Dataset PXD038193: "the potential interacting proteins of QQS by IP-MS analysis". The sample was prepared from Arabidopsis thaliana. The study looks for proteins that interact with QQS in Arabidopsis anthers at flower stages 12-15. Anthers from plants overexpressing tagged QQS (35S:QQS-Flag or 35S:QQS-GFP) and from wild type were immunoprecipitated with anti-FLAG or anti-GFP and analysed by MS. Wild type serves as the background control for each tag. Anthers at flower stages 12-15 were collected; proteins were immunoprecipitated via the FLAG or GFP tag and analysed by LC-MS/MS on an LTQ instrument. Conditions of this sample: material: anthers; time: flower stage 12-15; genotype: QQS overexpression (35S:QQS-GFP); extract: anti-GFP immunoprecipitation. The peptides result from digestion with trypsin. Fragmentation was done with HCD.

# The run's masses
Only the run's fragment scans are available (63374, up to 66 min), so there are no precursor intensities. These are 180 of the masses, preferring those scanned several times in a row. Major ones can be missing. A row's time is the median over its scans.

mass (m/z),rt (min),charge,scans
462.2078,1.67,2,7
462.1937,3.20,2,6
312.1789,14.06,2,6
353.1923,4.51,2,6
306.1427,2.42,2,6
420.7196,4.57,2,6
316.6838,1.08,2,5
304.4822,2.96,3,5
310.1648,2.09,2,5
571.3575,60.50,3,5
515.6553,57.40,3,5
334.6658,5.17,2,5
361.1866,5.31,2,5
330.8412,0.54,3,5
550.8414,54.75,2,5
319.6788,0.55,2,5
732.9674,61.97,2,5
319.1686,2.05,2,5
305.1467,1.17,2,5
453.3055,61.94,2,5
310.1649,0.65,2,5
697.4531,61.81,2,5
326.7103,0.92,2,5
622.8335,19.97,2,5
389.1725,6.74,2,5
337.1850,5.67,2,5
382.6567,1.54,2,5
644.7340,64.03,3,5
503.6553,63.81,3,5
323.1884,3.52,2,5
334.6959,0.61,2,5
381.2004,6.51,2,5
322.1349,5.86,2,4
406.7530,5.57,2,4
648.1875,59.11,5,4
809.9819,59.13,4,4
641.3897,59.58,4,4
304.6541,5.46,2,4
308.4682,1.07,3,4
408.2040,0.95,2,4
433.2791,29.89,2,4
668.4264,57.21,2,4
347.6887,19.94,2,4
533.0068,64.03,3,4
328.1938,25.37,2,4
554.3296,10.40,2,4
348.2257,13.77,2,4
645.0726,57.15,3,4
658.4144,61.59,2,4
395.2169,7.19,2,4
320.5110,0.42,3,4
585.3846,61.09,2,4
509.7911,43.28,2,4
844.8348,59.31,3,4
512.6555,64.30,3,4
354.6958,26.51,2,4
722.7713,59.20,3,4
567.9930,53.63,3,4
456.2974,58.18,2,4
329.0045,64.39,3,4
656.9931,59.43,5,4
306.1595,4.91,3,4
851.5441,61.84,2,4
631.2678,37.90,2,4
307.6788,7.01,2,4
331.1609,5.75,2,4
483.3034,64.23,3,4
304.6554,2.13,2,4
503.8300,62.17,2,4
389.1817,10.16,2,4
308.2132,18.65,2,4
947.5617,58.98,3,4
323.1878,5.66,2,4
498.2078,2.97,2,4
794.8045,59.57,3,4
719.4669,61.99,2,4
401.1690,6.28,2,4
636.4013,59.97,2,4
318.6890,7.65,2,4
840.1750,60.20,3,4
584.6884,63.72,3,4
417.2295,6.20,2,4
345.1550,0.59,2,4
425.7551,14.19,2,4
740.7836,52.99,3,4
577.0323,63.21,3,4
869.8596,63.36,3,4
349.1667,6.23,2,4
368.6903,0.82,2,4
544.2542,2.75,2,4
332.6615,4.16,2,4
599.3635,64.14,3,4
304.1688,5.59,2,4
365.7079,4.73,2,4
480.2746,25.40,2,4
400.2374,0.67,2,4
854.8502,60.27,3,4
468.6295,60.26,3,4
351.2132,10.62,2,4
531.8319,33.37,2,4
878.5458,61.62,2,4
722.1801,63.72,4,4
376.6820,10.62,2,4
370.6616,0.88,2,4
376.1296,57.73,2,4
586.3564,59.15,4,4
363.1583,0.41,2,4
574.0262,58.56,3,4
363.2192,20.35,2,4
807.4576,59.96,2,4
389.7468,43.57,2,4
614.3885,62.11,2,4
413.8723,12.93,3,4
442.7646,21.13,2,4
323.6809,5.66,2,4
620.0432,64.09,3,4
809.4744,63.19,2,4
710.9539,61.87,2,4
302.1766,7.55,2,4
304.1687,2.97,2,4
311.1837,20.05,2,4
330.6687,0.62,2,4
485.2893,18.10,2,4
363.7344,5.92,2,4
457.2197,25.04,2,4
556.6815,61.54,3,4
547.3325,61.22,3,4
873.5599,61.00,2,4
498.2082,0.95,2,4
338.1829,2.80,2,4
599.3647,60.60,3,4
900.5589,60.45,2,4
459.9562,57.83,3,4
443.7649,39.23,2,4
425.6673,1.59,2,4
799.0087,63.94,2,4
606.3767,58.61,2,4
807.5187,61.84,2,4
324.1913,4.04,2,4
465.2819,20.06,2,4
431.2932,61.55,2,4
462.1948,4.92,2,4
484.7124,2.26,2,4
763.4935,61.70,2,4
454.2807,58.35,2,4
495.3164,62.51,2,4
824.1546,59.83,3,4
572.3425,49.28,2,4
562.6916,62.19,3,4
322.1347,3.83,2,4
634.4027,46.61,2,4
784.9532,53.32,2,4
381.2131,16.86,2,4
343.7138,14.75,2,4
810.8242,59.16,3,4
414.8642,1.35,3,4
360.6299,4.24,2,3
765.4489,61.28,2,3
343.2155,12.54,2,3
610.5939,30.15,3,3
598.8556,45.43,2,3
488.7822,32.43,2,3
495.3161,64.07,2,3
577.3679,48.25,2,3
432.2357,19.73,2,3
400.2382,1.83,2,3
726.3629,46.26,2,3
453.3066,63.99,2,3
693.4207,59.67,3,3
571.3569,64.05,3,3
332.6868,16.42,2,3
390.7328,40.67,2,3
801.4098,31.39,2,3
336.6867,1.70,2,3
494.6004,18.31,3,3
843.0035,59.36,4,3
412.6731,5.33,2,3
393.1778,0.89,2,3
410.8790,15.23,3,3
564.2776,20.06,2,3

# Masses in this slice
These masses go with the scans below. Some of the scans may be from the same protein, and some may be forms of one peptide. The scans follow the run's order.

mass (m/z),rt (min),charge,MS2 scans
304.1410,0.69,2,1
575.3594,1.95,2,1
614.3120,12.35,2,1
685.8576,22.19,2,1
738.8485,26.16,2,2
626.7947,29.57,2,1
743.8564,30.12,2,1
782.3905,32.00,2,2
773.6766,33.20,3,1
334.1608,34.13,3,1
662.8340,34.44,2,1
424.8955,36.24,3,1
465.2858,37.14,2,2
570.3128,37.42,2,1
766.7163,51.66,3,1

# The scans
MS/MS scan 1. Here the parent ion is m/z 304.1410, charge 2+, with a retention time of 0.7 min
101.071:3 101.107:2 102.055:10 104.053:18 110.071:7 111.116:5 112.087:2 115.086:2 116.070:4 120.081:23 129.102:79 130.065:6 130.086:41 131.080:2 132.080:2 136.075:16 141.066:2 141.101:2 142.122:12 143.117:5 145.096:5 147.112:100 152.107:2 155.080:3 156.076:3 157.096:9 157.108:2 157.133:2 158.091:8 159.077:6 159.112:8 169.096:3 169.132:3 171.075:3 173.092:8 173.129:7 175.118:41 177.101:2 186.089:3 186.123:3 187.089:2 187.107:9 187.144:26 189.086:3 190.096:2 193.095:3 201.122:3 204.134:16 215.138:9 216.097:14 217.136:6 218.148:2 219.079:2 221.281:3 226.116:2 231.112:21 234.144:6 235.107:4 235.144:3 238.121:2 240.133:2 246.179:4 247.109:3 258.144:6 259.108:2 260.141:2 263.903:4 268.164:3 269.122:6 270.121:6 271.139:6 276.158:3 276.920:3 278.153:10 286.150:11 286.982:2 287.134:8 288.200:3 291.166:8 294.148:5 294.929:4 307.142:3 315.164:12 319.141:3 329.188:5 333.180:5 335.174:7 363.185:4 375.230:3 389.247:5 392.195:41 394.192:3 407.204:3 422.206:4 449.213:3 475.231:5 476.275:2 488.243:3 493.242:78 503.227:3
Peptide call: no reliable match

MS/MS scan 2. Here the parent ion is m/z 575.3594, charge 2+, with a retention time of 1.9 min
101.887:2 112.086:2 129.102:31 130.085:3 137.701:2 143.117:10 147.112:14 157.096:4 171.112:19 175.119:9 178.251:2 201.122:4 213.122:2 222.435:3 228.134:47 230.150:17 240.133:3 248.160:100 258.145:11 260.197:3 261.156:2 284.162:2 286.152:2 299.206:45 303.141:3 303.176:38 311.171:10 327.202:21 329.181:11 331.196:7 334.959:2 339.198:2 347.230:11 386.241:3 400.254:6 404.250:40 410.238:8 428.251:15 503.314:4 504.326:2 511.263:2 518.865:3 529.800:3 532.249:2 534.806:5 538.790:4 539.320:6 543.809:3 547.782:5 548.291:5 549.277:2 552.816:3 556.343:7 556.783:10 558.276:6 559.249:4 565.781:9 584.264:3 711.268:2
Peptide call: unassigned

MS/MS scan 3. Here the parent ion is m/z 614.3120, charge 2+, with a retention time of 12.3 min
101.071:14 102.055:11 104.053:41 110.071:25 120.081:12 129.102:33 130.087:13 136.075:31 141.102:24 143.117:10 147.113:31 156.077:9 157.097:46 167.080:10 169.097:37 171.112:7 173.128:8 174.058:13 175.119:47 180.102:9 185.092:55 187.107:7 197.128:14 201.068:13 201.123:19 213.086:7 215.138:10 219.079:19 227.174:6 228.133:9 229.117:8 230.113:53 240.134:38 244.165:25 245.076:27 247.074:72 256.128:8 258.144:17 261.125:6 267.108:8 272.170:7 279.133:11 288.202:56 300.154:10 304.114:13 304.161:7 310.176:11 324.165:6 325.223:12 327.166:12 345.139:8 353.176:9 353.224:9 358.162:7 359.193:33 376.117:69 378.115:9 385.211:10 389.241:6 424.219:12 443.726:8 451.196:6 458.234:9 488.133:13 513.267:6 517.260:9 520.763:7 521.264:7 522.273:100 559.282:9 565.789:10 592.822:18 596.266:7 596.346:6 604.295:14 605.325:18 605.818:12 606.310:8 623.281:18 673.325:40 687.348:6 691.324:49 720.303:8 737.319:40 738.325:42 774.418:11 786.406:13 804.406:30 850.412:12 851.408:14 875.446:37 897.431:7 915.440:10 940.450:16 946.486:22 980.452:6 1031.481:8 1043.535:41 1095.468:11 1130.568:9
Peptide call: PSPAAISSGTPDK (99%)
Protein: Mediator of RNA polymerase II transcription subunit 12 (MED12, H3K2Y6)
Fragment ions: 129.102 [y_1-18] | 130.087 [y_1-17] | 147.113 [y_1] | 157.097 [a_2] | 167.080 [b_2-18] | 185.092 [b_2] | 240.134 [int. PAA] | 256.128 [int. SPA] | 327.166 [int. SPAA] | 359.193 [y_3] | 424.219 [b_5] | 513.267 [y_11-18^2] | 517.260 [y_5] | 522.273 [y_11^2] | 565.789 [y_12^2] | 604.295 [y_6] | 691.324 [y_7] | 786.406 [y_8-18] | 804.406 [y_8] | 875.446 [y_9] | 946.486 [y_10] | 1043.535 [y_11] | 1130.568 [y_12]

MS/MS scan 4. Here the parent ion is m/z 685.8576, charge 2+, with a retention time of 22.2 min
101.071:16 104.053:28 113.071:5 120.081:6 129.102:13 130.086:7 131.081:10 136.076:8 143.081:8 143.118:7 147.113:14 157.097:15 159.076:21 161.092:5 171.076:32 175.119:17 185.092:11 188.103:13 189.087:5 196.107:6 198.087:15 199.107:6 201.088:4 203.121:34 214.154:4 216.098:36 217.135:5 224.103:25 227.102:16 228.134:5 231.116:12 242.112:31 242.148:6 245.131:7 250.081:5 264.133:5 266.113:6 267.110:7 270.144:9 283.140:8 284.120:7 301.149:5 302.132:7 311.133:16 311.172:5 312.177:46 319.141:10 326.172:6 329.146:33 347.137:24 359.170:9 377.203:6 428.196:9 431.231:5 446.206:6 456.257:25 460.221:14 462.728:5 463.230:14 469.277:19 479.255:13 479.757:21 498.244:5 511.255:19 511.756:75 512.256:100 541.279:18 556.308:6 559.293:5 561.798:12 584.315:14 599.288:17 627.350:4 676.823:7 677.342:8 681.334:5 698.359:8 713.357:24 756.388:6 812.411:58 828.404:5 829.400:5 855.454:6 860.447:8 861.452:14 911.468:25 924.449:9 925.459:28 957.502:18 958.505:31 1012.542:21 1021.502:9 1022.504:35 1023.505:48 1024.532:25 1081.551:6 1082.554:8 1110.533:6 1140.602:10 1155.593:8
Peptide call: MVQSLVEQPSPR (95%)
Protein: Cell differentiation protein RCD1 homolog (At3g20800, A0A384KHS9)
Fragment ions: 101.071 [imm(Q)] | 104.053 [imm(M)] | 175.119 [y_1] | 203.121 [a_2] | 231.116 [b_2] | 428.196 [b_4-18] | 446.206 [b_4] | 456.257 [y_4] | 541.279 [b_5-18] | 559.293 [b_5] | 561.798 [y_10-18^2] | 584.315 [y_5] | 677.342 [precursor-17^2] | 713.357 [y_6] | 1012.542 [y_9] | 1140.602 [y_10]

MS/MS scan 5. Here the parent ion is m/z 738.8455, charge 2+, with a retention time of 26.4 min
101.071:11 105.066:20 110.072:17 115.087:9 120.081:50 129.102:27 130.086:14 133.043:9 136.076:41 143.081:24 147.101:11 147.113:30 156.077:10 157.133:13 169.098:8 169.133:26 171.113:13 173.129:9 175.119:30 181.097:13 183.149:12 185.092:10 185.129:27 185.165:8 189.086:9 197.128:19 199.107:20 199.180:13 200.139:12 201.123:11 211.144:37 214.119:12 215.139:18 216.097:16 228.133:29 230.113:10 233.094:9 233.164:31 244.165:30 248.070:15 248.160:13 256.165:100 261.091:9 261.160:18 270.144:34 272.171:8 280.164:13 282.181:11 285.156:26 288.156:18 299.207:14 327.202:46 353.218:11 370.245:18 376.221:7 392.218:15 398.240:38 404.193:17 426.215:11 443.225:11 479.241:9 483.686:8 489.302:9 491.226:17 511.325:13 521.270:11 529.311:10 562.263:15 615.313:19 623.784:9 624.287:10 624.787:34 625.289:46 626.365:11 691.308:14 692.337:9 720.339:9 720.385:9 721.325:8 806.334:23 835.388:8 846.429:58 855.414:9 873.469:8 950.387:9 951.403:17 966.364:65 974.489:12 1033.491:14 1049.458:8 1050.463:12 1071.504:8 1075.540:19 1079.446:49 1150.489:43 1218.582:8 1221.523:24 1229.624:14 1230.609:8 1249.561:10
Peptide call: AALAALC(+57.02)DEASC(+57.02)PK (99%)
Protein: SWI/SNF complex subunit SWI3A (SWI3A, Q8W475)
Fragment ions: 115.087 [a_2] | 129.102 [y_1-18] | 130.086 [y_1-17] | 133.043 [imm(C(cam))] | 143.081 [b_2] | 147.113 [y_1] | 244.165 [y_2] | 256.165 [b_3] | 299.207 [a_4] | 327.202 [b_4] | 370.245 [a_5] | 398.240 [b_5] | 404.193 [y_3] | 483.686 [y_8^2] | 491.226 [y_4] | 511.325 [b_6] | 562.263 [y_5] | 691.308 [y_6] | 806.334 [y_7] | 966.364 [y_8] | 1079.446 [y_9] | 1150.489 [y_10] | 1221.523 [y_11]

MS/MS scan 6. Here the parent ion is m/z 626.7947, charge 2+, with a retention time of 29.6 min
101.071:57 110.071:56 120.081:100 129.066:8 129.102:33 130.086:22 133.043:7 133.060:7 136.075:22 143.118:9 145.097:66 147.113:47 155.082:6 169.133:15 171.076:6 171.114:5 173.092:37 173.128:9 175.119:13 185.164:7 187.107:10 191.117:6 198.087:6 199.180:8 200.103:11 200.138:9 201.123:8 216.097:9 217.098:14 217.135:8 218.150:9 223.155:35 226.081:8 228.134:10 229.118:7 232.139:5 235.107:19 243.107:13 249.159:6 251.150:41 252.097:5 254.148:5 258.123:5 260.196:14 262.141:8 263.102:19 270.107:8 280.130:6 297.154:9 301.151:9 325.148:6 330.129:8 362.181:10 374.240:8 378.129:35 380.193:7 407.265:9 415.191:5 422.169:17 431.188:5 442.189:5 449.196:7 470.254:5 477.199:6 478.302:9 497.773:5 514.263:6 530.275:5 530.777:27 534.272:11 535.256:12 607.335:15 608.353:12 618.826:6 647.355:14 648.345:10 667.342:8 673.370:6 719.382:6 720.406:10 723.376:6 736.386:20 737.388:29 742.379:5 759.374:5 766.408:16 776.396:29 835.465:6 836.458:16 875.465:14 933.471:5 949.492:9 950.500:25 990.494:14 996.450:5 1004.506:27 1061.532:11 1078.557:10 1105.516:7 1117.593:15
Peptide call: FDDVELC(+57.02)GVAK (99%)
Protein: ER membrane protein complex subunit 8/9 homolog (EMB2731, Q9FG71)
Fragment ions: 120.081 [imm(F)] | 129.102 [y_1-18] | 130.086 [y_1-17] | 133.043 [imm(C(cam))] | 147.113 [y_1] | 200.138 [y_2-18] | 201.123 [y_2-17] | 218.150 [y_2] | 228.134 [int. GVA] | 235.107 [a_2] | 263.102 [b_2] | 330.129 [int. DDV] | 374.240 [y_4] | 378.129 [b_3] | 380.193 [y_7-17^2] | 477.199 [b_4] | 534.272 [y_5] | 647.355 [y_6] | 759.374 [y_7-17] | 776.396 [y_7] | 875.465 [y_8] | 990.494 [y_9] | 1105.516 [y_10]
Looks chimeric with: TAQNVEEAFIK [z=2] - 173.092 [b_2] | 260.196 [y_2] | 301.151 [b_3] | 407.265 [y_3] | 415.191 [b_4] | 478.302 [y_4] | 514.263 [b_5] | 736.386 [y_6] | 949.492 [y_8]

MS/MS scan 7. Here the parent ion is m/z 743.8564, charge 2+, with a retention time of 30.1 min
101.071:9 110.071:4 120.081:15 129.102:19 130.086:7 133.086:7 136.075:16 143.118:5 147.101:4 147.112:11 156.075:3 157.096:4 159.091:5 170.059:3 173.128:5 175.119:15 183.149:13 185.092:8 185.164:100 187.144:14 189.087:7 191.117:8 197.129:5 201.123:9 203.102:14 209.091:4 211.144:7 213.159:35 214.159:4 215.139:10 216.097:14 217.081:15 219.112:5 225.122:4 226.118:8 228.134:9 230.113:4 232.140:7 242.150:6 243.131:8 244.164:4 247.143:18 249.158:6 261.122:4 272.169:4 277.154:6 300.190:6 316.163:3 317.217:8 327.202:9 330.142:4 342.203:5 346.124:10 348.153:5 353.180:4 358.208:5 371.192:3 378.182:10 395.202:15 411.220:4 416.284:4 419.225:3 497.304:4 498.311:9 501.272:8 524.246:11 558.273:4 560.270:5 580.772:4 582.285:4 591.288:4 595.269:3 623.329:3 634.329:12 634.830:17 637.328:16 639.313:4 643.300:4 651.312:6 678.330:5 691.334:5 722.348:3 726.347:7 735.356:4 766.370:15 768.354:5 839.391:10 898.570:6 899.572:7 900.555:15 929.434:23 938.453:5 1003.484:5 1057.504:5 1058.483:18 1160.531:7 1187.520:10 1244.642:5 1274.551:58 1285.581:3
Peptide call: VISEEYELEYGR (99%)
Protein: Adenine phosphoribosyltransferase 2 (APT2, Q42563)
Fragment ions: 136.075 [imm(Y)] | 175.119 [y_1] | 185.164 [a_2] | 213.159 [b_2] | 232.140 [y_2] | 300.190 [b_3] | 346.124 [int. SEE] | 395.202 [y_3] | 411.220 [b_4-18] | 524.246 [y_4] | 558.273 [b_5] | 637.328 [y_5] | 766.370 [y_6] | 929.434 [y_7] | 1058.483 [y_8] | 1187.520 [y_9] | 1274.551 [y_10]

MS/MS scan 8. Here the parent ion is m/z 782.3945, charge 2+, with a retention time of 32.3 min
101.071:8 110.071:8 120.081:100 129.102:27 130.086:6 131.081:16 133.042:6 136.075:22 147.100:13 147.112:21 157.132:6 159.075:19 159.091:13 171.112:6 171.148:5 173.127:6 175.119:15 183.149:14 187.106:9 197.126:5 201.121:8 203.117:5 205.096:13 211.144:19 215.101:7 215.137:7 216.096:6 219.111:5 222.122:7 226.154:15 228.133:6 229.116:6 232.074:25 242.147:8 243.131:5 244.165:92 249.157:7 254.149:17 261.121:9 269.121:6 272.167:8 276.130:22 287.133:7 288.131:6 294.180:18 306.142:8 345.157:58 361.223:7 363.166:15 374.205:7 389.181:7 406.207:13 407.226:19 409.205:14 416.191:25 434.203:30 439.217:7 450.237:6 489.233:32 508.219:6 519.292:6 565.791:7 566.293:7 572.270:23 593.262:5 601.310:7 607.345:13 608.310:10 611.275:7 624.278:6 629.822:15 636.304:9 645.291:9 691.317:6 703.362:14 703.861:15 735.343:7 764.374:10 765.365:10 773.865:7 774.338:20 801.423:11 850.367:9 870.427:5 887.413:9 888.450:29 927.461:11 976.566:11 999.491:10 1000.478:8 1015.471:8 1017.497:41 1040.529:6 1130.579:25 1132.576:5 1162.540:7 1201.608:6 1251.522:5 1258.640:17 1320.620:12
Peptide call: SAFGAIESGHSLYPK (99%)
Protein: Uncharacterized protein At5g48480 (At5g48480, Q9LV66)
Fragment ions: 110.071 [imm(H)] | 120.081 [imm(F)] | 129.102 [y_1-18] | 130.086 [y_1-17] | 131.081 [a_2] | 136.075 [imm(Y)] | 147.112 [y_1] | 159.075 [b_2] | 173.127 [int. SL-28] | 201.121 [int. SL] | 205.096 [int. FG] | 215.137 [int. IE-28] | 219.111 [int. AF] | 226.154 [y_2-18] | 242.147 [int. GAI] | 243.131 [int. IE] | 244.165 [y_2] | 261.121 [int. YP] | 288.131 [b_3-18] | 306.142 [b_3] | 345.157 [b_4-18] | 363.166 [b_4] | 374.205 [int. LYP] | 406.207 [a_5] | 407.226 [y_3] | 416.191 [b_5-18] | 434.203 [b_5] | 565.791 [y_10^2] | 566.293 [y_10^2 13C] | 601.310 [y_11^2] | 607.345 [y_5] | 629.822 [y_12^2] | 703.362 [y_13^2] | 703.861 [y_13^2 13C] | 773.865 [precursor-17^2] | 801.423 [y_7] | 888.450 [y_8] | 999.491 [y_9-18] | 1000.478 [y_9-17] | 1017.497 [y_9] | 1130.579 [y_10] | 1201.608 [y_11] | 1258.640 [y_12] | 1320.620 [b_13]

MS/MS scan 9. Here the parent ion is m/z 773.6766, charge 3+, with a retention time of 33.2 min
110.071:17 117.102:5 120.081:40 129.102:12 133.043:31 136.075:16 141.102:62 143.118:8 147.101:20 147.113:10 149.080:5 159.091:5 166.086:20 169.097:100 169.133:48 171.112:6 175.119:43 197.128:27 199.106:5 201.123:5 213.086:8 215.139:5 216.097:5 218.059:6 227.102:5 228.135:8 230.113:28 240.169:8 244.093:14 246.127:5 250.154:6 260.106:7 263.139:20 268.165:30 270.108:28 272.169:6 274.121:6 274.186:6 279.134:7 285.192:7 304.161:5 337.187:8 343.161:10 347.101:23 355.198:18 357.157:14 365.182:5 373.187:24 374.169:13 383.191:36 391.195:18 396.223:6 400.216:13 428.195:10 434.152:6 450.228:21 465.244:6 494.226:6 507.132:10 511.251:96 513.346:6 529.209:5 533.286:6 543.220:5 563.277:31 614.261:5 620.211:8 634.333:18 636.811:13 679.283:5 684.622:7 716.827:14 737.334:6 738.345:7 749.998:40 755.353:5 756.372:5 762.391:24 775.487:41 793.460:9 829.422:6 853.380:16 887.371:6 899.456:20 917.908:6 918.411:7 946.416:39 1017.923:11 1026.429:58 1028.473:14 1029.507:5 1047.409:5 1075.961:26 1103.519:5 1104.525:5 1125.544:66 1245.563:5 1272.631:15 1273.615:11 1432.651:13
Peptide call: APVC(+57.02)GEC(+57.02)IC(+57.02)FPEHQTC(+57.02)VVR (99%)
Protein: RING-type domain-containing protein (AN1_LOCUS7867, A0A654EU98)
Fragment ions: 110.071 [imm(H)] | 120.081 [imm(F)] | 133.043 [imm(C(cam))] | 141.102 [a_2] | 169.097 [b_2] | 169.133 [int. PV-28] | 175.119 [y_1] | 197.128 [int. PV] | 199.106 [int. PE-28] | 218.059 [int. C(+57.02)G] | 227.102 [int. PE] | 230.113 [int. QT] | 240.169 [a_3] | 246.127 [int. C(+57.02)I-28] | 250.154 [b_3-18] | 260.106 [int. VC(+57.02)] | 268.165 [b_3] | 274.121 [int. C(+57.02)I] | 274.186 [y_2] | 347.101 [int. C(+57.02)GE] | 357.157 [int. PVC(+57.02)] | 373.187 [y_6-17^2] | 374.169 [int. FPE] | 428.195 [b_4] | 434.152 [int. C(+57.02)IC(+57.02)] | 450.228 [y_7^2] | 507.132 [int. C(+57.02)GEC(+57.02)] | 533.286 [y_4] | 543.220 [int. PVC(+57.02)GE] | 563.277 [y_9^2] | 614.261 [b_6] | 634.333 [y_5] | 636.811 [y_10^2] | 684.622 [y_16^3] | 716.827 [y_11^2] | 749.998 [y_18^3] | 762.391 [y_6] | 853.380 [y_13^2] | 887.371 [b_8] | 899.456 [y_7] | 917.908 [y_14^2] | 918.411 [y_14^2 13C] | 946.416 [y_15^2] | 1017.923 [y_16-17^2] | 1026.429 [y_16^2] | 1047.409 [b_9] | 1075.961 [y_17^2] | 1125.544 [y_9] | 1432.651 [y_11]

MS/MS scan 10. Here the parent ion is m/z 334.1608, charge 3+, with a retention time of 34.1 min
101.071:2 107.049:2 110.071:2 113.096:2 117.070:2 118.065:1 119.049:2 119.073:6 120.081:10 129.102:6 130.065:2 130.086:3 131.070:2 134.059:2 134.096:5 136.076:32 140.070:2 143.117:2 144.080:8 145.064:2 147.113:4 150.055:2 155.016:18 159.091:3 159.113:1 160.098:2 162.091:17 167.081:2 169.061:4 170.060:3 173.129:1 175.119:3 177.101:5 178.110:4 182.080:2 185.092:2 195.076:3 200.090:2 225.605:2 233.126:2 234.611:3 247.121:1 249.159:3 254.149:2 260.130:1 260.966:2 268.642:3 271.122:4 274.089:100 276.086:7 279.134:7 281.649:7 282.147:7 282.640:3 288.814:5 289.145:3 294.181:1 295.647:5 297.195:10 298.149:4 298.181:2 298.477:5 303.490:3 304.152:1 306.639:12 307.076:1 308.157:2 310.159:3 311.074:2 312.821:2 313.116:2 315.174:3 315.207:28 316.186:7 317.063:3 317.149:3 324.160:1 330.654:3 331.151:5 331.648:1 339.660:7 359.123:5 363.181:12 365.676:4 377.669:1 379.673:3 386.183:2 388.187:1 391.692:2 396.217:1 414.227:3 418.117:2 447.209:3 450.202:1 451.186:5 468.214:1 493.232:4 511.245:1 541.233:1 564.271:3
Peptide call: no peptide assigned

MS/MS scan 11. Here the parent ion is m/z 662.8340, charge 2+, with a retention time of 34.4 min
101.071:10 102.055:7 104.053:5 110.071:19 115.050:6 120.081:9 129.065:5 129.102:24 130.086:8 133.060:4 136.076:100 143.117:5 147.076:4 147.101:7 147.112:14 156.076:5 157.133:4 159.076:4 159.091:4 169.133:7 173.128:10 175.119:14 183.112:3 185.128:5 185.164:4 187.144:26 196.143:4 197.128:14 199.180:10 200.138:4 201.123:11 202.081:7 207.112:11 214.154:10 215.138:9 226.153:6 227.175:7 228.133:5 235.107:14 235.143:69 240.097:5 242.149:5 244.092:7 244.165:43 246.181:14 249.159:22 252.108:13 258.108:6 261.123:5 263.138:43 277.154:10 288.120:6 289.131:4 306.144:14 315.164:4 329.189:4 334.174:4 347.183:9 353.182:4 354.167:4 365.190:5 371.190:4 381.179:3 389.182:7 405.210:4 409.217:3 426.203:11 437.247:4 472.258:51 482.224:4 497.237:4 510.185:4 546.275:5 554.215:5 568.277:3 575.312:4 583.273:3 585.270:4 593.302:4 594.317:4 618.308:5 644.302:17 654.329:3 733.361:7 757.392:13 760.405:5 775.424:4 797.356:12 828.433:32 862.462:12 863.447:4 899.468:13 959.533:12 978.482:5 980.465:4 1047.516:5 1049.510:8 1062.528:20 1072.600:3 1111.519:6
Peptide call: YVYAAIGDPMPK (99%)
Protein: Probable carotenoid cleavage dioxygenase 4, chloroplastic (CCD4, O49675)
Fragment ions: 104.053 [imm(M)] | 129.102 [y_1-18] | 130.086 [y_1-17] | 136.076 [imm(Y)] | 147.112 [y_1] | 157.133 [int. AI-28] | 185.128 [int. AI] | 207.112 [int. YA-28] | 226.153 [y_2-18] | 235.107 [int. YA] | 235.143 [a_2] | 242.149 [int. AIG] | 244.165 [y_2] | 263.138 [b_2] | 306.144 [int. YAA] | 334.174 [int. VYA] | 405.210 [int. VYAA] | 426.203 [b_3] | 472.258 [y_4] | 497.237 [b_4] | 568.277 [b_5] | 644.302 [y_6] | 654.329 [precursor-17^2] | 757.392 [y_7] | 828.433 [y_8] | 899.468 [y_9] | 1062.528 [y_10]

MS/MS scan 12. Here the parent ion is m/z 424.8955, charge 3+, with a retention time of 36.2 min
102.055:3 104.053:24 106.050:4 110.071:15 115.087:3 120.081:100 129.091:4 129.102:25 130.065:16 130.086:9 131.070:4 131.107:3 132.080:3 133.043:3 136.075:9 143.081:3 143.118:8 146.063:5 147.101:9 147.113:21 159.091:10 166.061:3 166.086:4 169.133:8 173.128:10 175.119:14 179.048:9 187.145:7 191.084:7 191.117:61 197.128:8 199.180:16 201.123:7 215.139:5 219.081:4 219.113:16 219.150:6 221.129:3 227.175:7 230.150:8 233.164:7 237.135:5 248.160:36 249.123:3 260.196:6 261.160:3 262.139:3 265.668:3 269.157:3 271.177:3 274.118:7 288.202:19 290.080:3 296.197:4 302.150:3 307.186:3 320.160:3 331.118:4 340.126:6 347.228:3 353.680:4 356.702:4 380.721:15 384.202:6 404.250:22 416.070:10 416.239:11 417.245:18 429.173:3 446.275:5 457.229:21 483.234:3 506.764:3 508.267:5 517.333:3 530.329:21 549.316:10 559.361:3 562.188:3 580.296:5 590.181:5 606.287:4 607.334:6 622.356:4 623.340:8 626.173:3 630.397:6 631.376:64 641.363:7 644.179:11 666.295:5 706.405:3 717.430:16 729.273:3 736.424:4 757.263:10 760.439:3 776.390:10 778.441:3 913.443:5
Peptide call: IFVHGLGWDTK (99%)
Protein: UBP1-associated protein 2A (UBA2A, Q9LES2) (or a close relative)
Fragment ions: 110.071 [imm(H)] | 120.081 [imm(F)] | 129.102 [y_1-18] | 130.086 [y_1-17] | 147.113 [y_1] | 159.091 [imm(W)] | 230.150 [y_2-18] | 233.164 [a_2] | 248.160 [y_2] | 261.160 [b_2] | 384.202 [int. FVH] | 457.229 [y_8^2] | 506.764 [y_9^2] | 580.296 [y_10^2] | 606.287 [y_5] | 706.405 [b_7-18] | 776.390 [y_7] | 913.443 [y_8]

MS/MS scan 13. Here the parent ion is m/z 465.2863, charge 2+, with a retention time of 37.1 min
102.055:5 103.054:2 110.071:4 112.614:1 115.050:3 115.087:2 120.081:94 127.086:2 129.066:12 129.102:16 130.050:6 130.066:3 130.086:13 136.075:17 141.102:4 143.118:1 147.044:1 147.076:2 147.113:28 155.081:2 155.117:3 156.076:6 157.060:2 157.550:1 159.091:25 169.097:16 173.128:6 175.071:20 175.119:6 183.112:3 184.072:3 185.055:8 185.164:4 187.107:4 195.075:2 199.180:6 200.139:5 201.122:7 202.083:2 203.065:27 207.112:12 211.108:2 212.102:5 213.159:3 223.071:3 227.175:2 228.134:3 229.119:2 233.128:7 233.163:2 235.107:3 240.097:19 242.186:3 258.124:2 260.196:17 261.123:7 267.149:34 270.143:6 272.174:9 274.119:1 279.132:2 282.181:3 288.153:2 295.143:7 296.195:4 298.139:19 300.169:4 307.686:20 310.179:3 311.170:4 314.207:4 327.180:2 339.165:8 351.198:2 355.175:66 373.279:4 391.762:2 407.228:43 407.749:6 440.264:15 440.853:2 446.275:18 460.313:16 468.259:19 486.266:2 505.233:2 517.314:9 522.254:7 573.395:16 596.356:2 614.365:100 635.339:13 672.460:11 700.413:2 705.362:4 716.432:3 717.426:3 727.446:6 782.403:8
Peptide call: EQVLSLLK (90%)
Protein: UBP1-associated protein 2A (UBA2A, Q9LES2)
Fragment ions: 102.055 [a_1] | 129.102 [y_1-18] | 130.086 [y_1-17] | 147.113 [y_1] | 240.097 [b_2-18] | 242.186 [y_2-18] | 260.196 [y_2] | 339.165 [b_3-18] | 373.279 [y_3] | 391.762 [y_7-18^2] | 460.313 [y_4] | 573.395 [y_5] | 672.460 [y_6]
Looks chimeric with: FFIDPYK [z=2] - 295.143 [b_2] | 407.228 [y_3] | 522.254 [y_4] | 635.339 [y_5] | 782.403 [y_6]

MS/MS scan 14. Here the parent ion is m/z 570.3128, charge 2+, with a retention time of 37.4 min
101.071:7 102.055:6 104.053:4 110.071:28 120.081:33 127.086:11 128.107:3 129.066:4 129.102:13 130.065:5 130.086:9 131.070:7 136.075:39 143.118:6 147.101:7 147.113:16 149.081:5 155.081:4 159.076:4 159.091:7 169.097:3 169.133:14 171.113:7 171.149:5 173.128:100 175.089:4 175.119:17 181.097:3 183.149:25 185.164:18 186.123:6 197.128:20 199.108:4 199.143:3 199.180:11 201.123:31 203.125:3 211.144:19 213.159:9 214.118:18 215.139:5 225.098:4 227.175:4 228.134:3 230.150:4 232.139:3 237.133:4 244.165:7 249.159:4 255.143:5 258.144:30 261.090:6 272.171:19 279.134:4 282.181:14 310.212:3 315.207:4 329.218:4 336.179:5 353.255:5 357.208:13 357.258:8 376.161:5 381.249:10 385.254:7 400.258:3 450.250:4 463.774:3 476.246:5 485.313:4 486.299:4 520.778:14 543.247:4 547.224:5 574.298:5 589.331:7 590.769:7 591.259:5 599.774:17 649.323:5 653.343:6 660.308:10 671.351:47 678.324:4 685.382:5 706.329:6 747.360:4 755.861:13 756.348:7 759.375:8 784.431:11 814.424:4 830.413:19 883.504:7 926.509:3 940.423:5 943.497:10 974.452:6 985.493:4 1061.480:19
Peptide call: none found

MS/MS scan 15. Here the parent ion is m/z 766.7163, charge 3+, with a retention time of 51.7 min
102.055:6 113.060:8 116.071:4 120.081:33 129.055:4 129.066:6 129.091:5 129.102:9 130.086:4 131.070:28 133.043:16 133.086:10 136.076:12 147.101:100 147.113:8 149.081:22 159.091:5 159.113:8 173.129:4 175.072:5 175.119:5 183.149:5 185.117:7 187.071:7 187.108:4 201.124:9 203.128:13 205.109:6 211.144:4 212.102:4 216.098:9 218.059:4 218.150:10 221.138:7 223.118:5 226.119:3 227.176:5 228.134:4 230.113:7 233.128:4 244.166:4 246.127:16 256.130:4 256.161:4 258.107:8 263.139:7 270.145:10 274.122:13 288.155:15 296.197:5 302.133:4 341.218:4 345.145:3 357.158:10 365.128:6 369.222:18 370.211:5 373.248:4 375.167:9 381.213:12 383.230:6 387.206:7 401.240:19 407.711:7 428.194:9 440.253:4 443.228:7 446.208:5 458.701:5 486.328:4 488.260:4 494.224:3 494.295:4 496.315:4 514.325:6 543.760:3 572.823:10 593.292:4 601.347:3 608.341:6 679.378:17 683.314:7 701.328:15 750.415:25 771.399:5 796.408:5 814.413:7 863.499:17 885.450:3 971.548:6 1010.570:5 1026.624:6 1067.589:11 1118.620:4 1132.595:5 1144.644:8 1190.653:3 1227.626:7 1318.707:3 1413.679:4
Peptide call: C(+57.02)LTAPSAIAGEC(+57.02)GFLAANLYAK (99%)
Protein: Coatomer subunit beta-2 (At4g31490, Q9SV20)
Fragment ions: 102.055 [imm(E)] | 120.081 [imm(F)] | 129.102 [y_1-18] | 130.086 [y_1-17] | 133.043 [a_1] | 136.076 [imm(Y)] | 147.113 [y_1] | 201.124 [y_2-17] | 218.150 [y_2] | 246.127 [a_2] | 256.130 [int. APS] | 258.107 [int. AGE] | 270.145 [int. TAP] | 274.122 [b_2] | 357.158 [b_3-18] | 365.128 [int. C(+57.02)GF] | 370.211 [int. LAAN] | 375.167 [b_3] | 381.213 [y_3] | 383.230 [int. LTAP] | 428.194 [b_4-18] | 440.253 [int. PSAIA] | 446.208 [b_4] | 494.295 [y_4] | 608.341 [y_5] | 679.378 [y_6] | 683.314 [b_7-18] | 701.328 [b_7] | 750.415 [y_7] | 796.408 [b_8-18] | 814.413 [b_8] | 863.499 [y_8] | 885.450 [b_9] | 1010.570 [y_9] | 1067.589 [y_10] | 1227.626 [y_11] | 1413.679 [y_13]

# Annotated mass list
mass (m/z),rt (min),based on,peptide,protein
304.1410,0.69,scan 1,not assigned,-
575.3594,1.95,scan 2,not assigned,-
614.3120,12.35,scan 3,PSPAAISSGTPDK,MED12
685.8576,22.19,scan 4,MVQSLVEQPSPR,Cell differentiation protein RCD1 homolog (A0A384KHS9)
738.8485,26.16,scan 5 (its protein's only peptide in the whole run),AALAALC(+57.02)DEASC(+57.02)PK,SWI3A (rests on one peptide)
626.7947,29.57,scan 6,FDDVELC(+57.02)GVAK,EMB2731
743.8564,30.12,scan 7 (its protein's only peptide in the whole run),VISEEYELEYGR,APT2 (rests on one peptide)
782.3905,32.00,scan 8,SAFGAIESGHSLYPK,At5g48480
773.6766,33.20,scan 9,APVC(+57.02)GEC(+57.02)IC(+57.02)FPEHQTC(+57.02)VVR,RING-type domain-containing protein (A0A654EU98)
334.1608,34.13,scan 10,not assigned,-
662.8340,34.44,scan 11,YVYAAIGDPMPK,CCD4
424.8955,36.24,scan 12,IFVHGLGWDTK,UBA2A (or a close relative)
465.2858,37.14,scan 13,EQVLSLLK,UBA2A
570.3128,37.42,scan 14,not assigned,-
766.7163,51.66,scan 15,C(+57.02)LTAPSAIAGEC(+57.02)GFLAANLYAK,At4g31490

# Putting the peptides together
- Scans 12 and 13: 2 peptides of UBP1-associated protein 2A (UBA2A, Q9LES2). These scans cover residues 109-116 and 142-152 of its 478 residues. 1 of the peptides could also come from a close relative.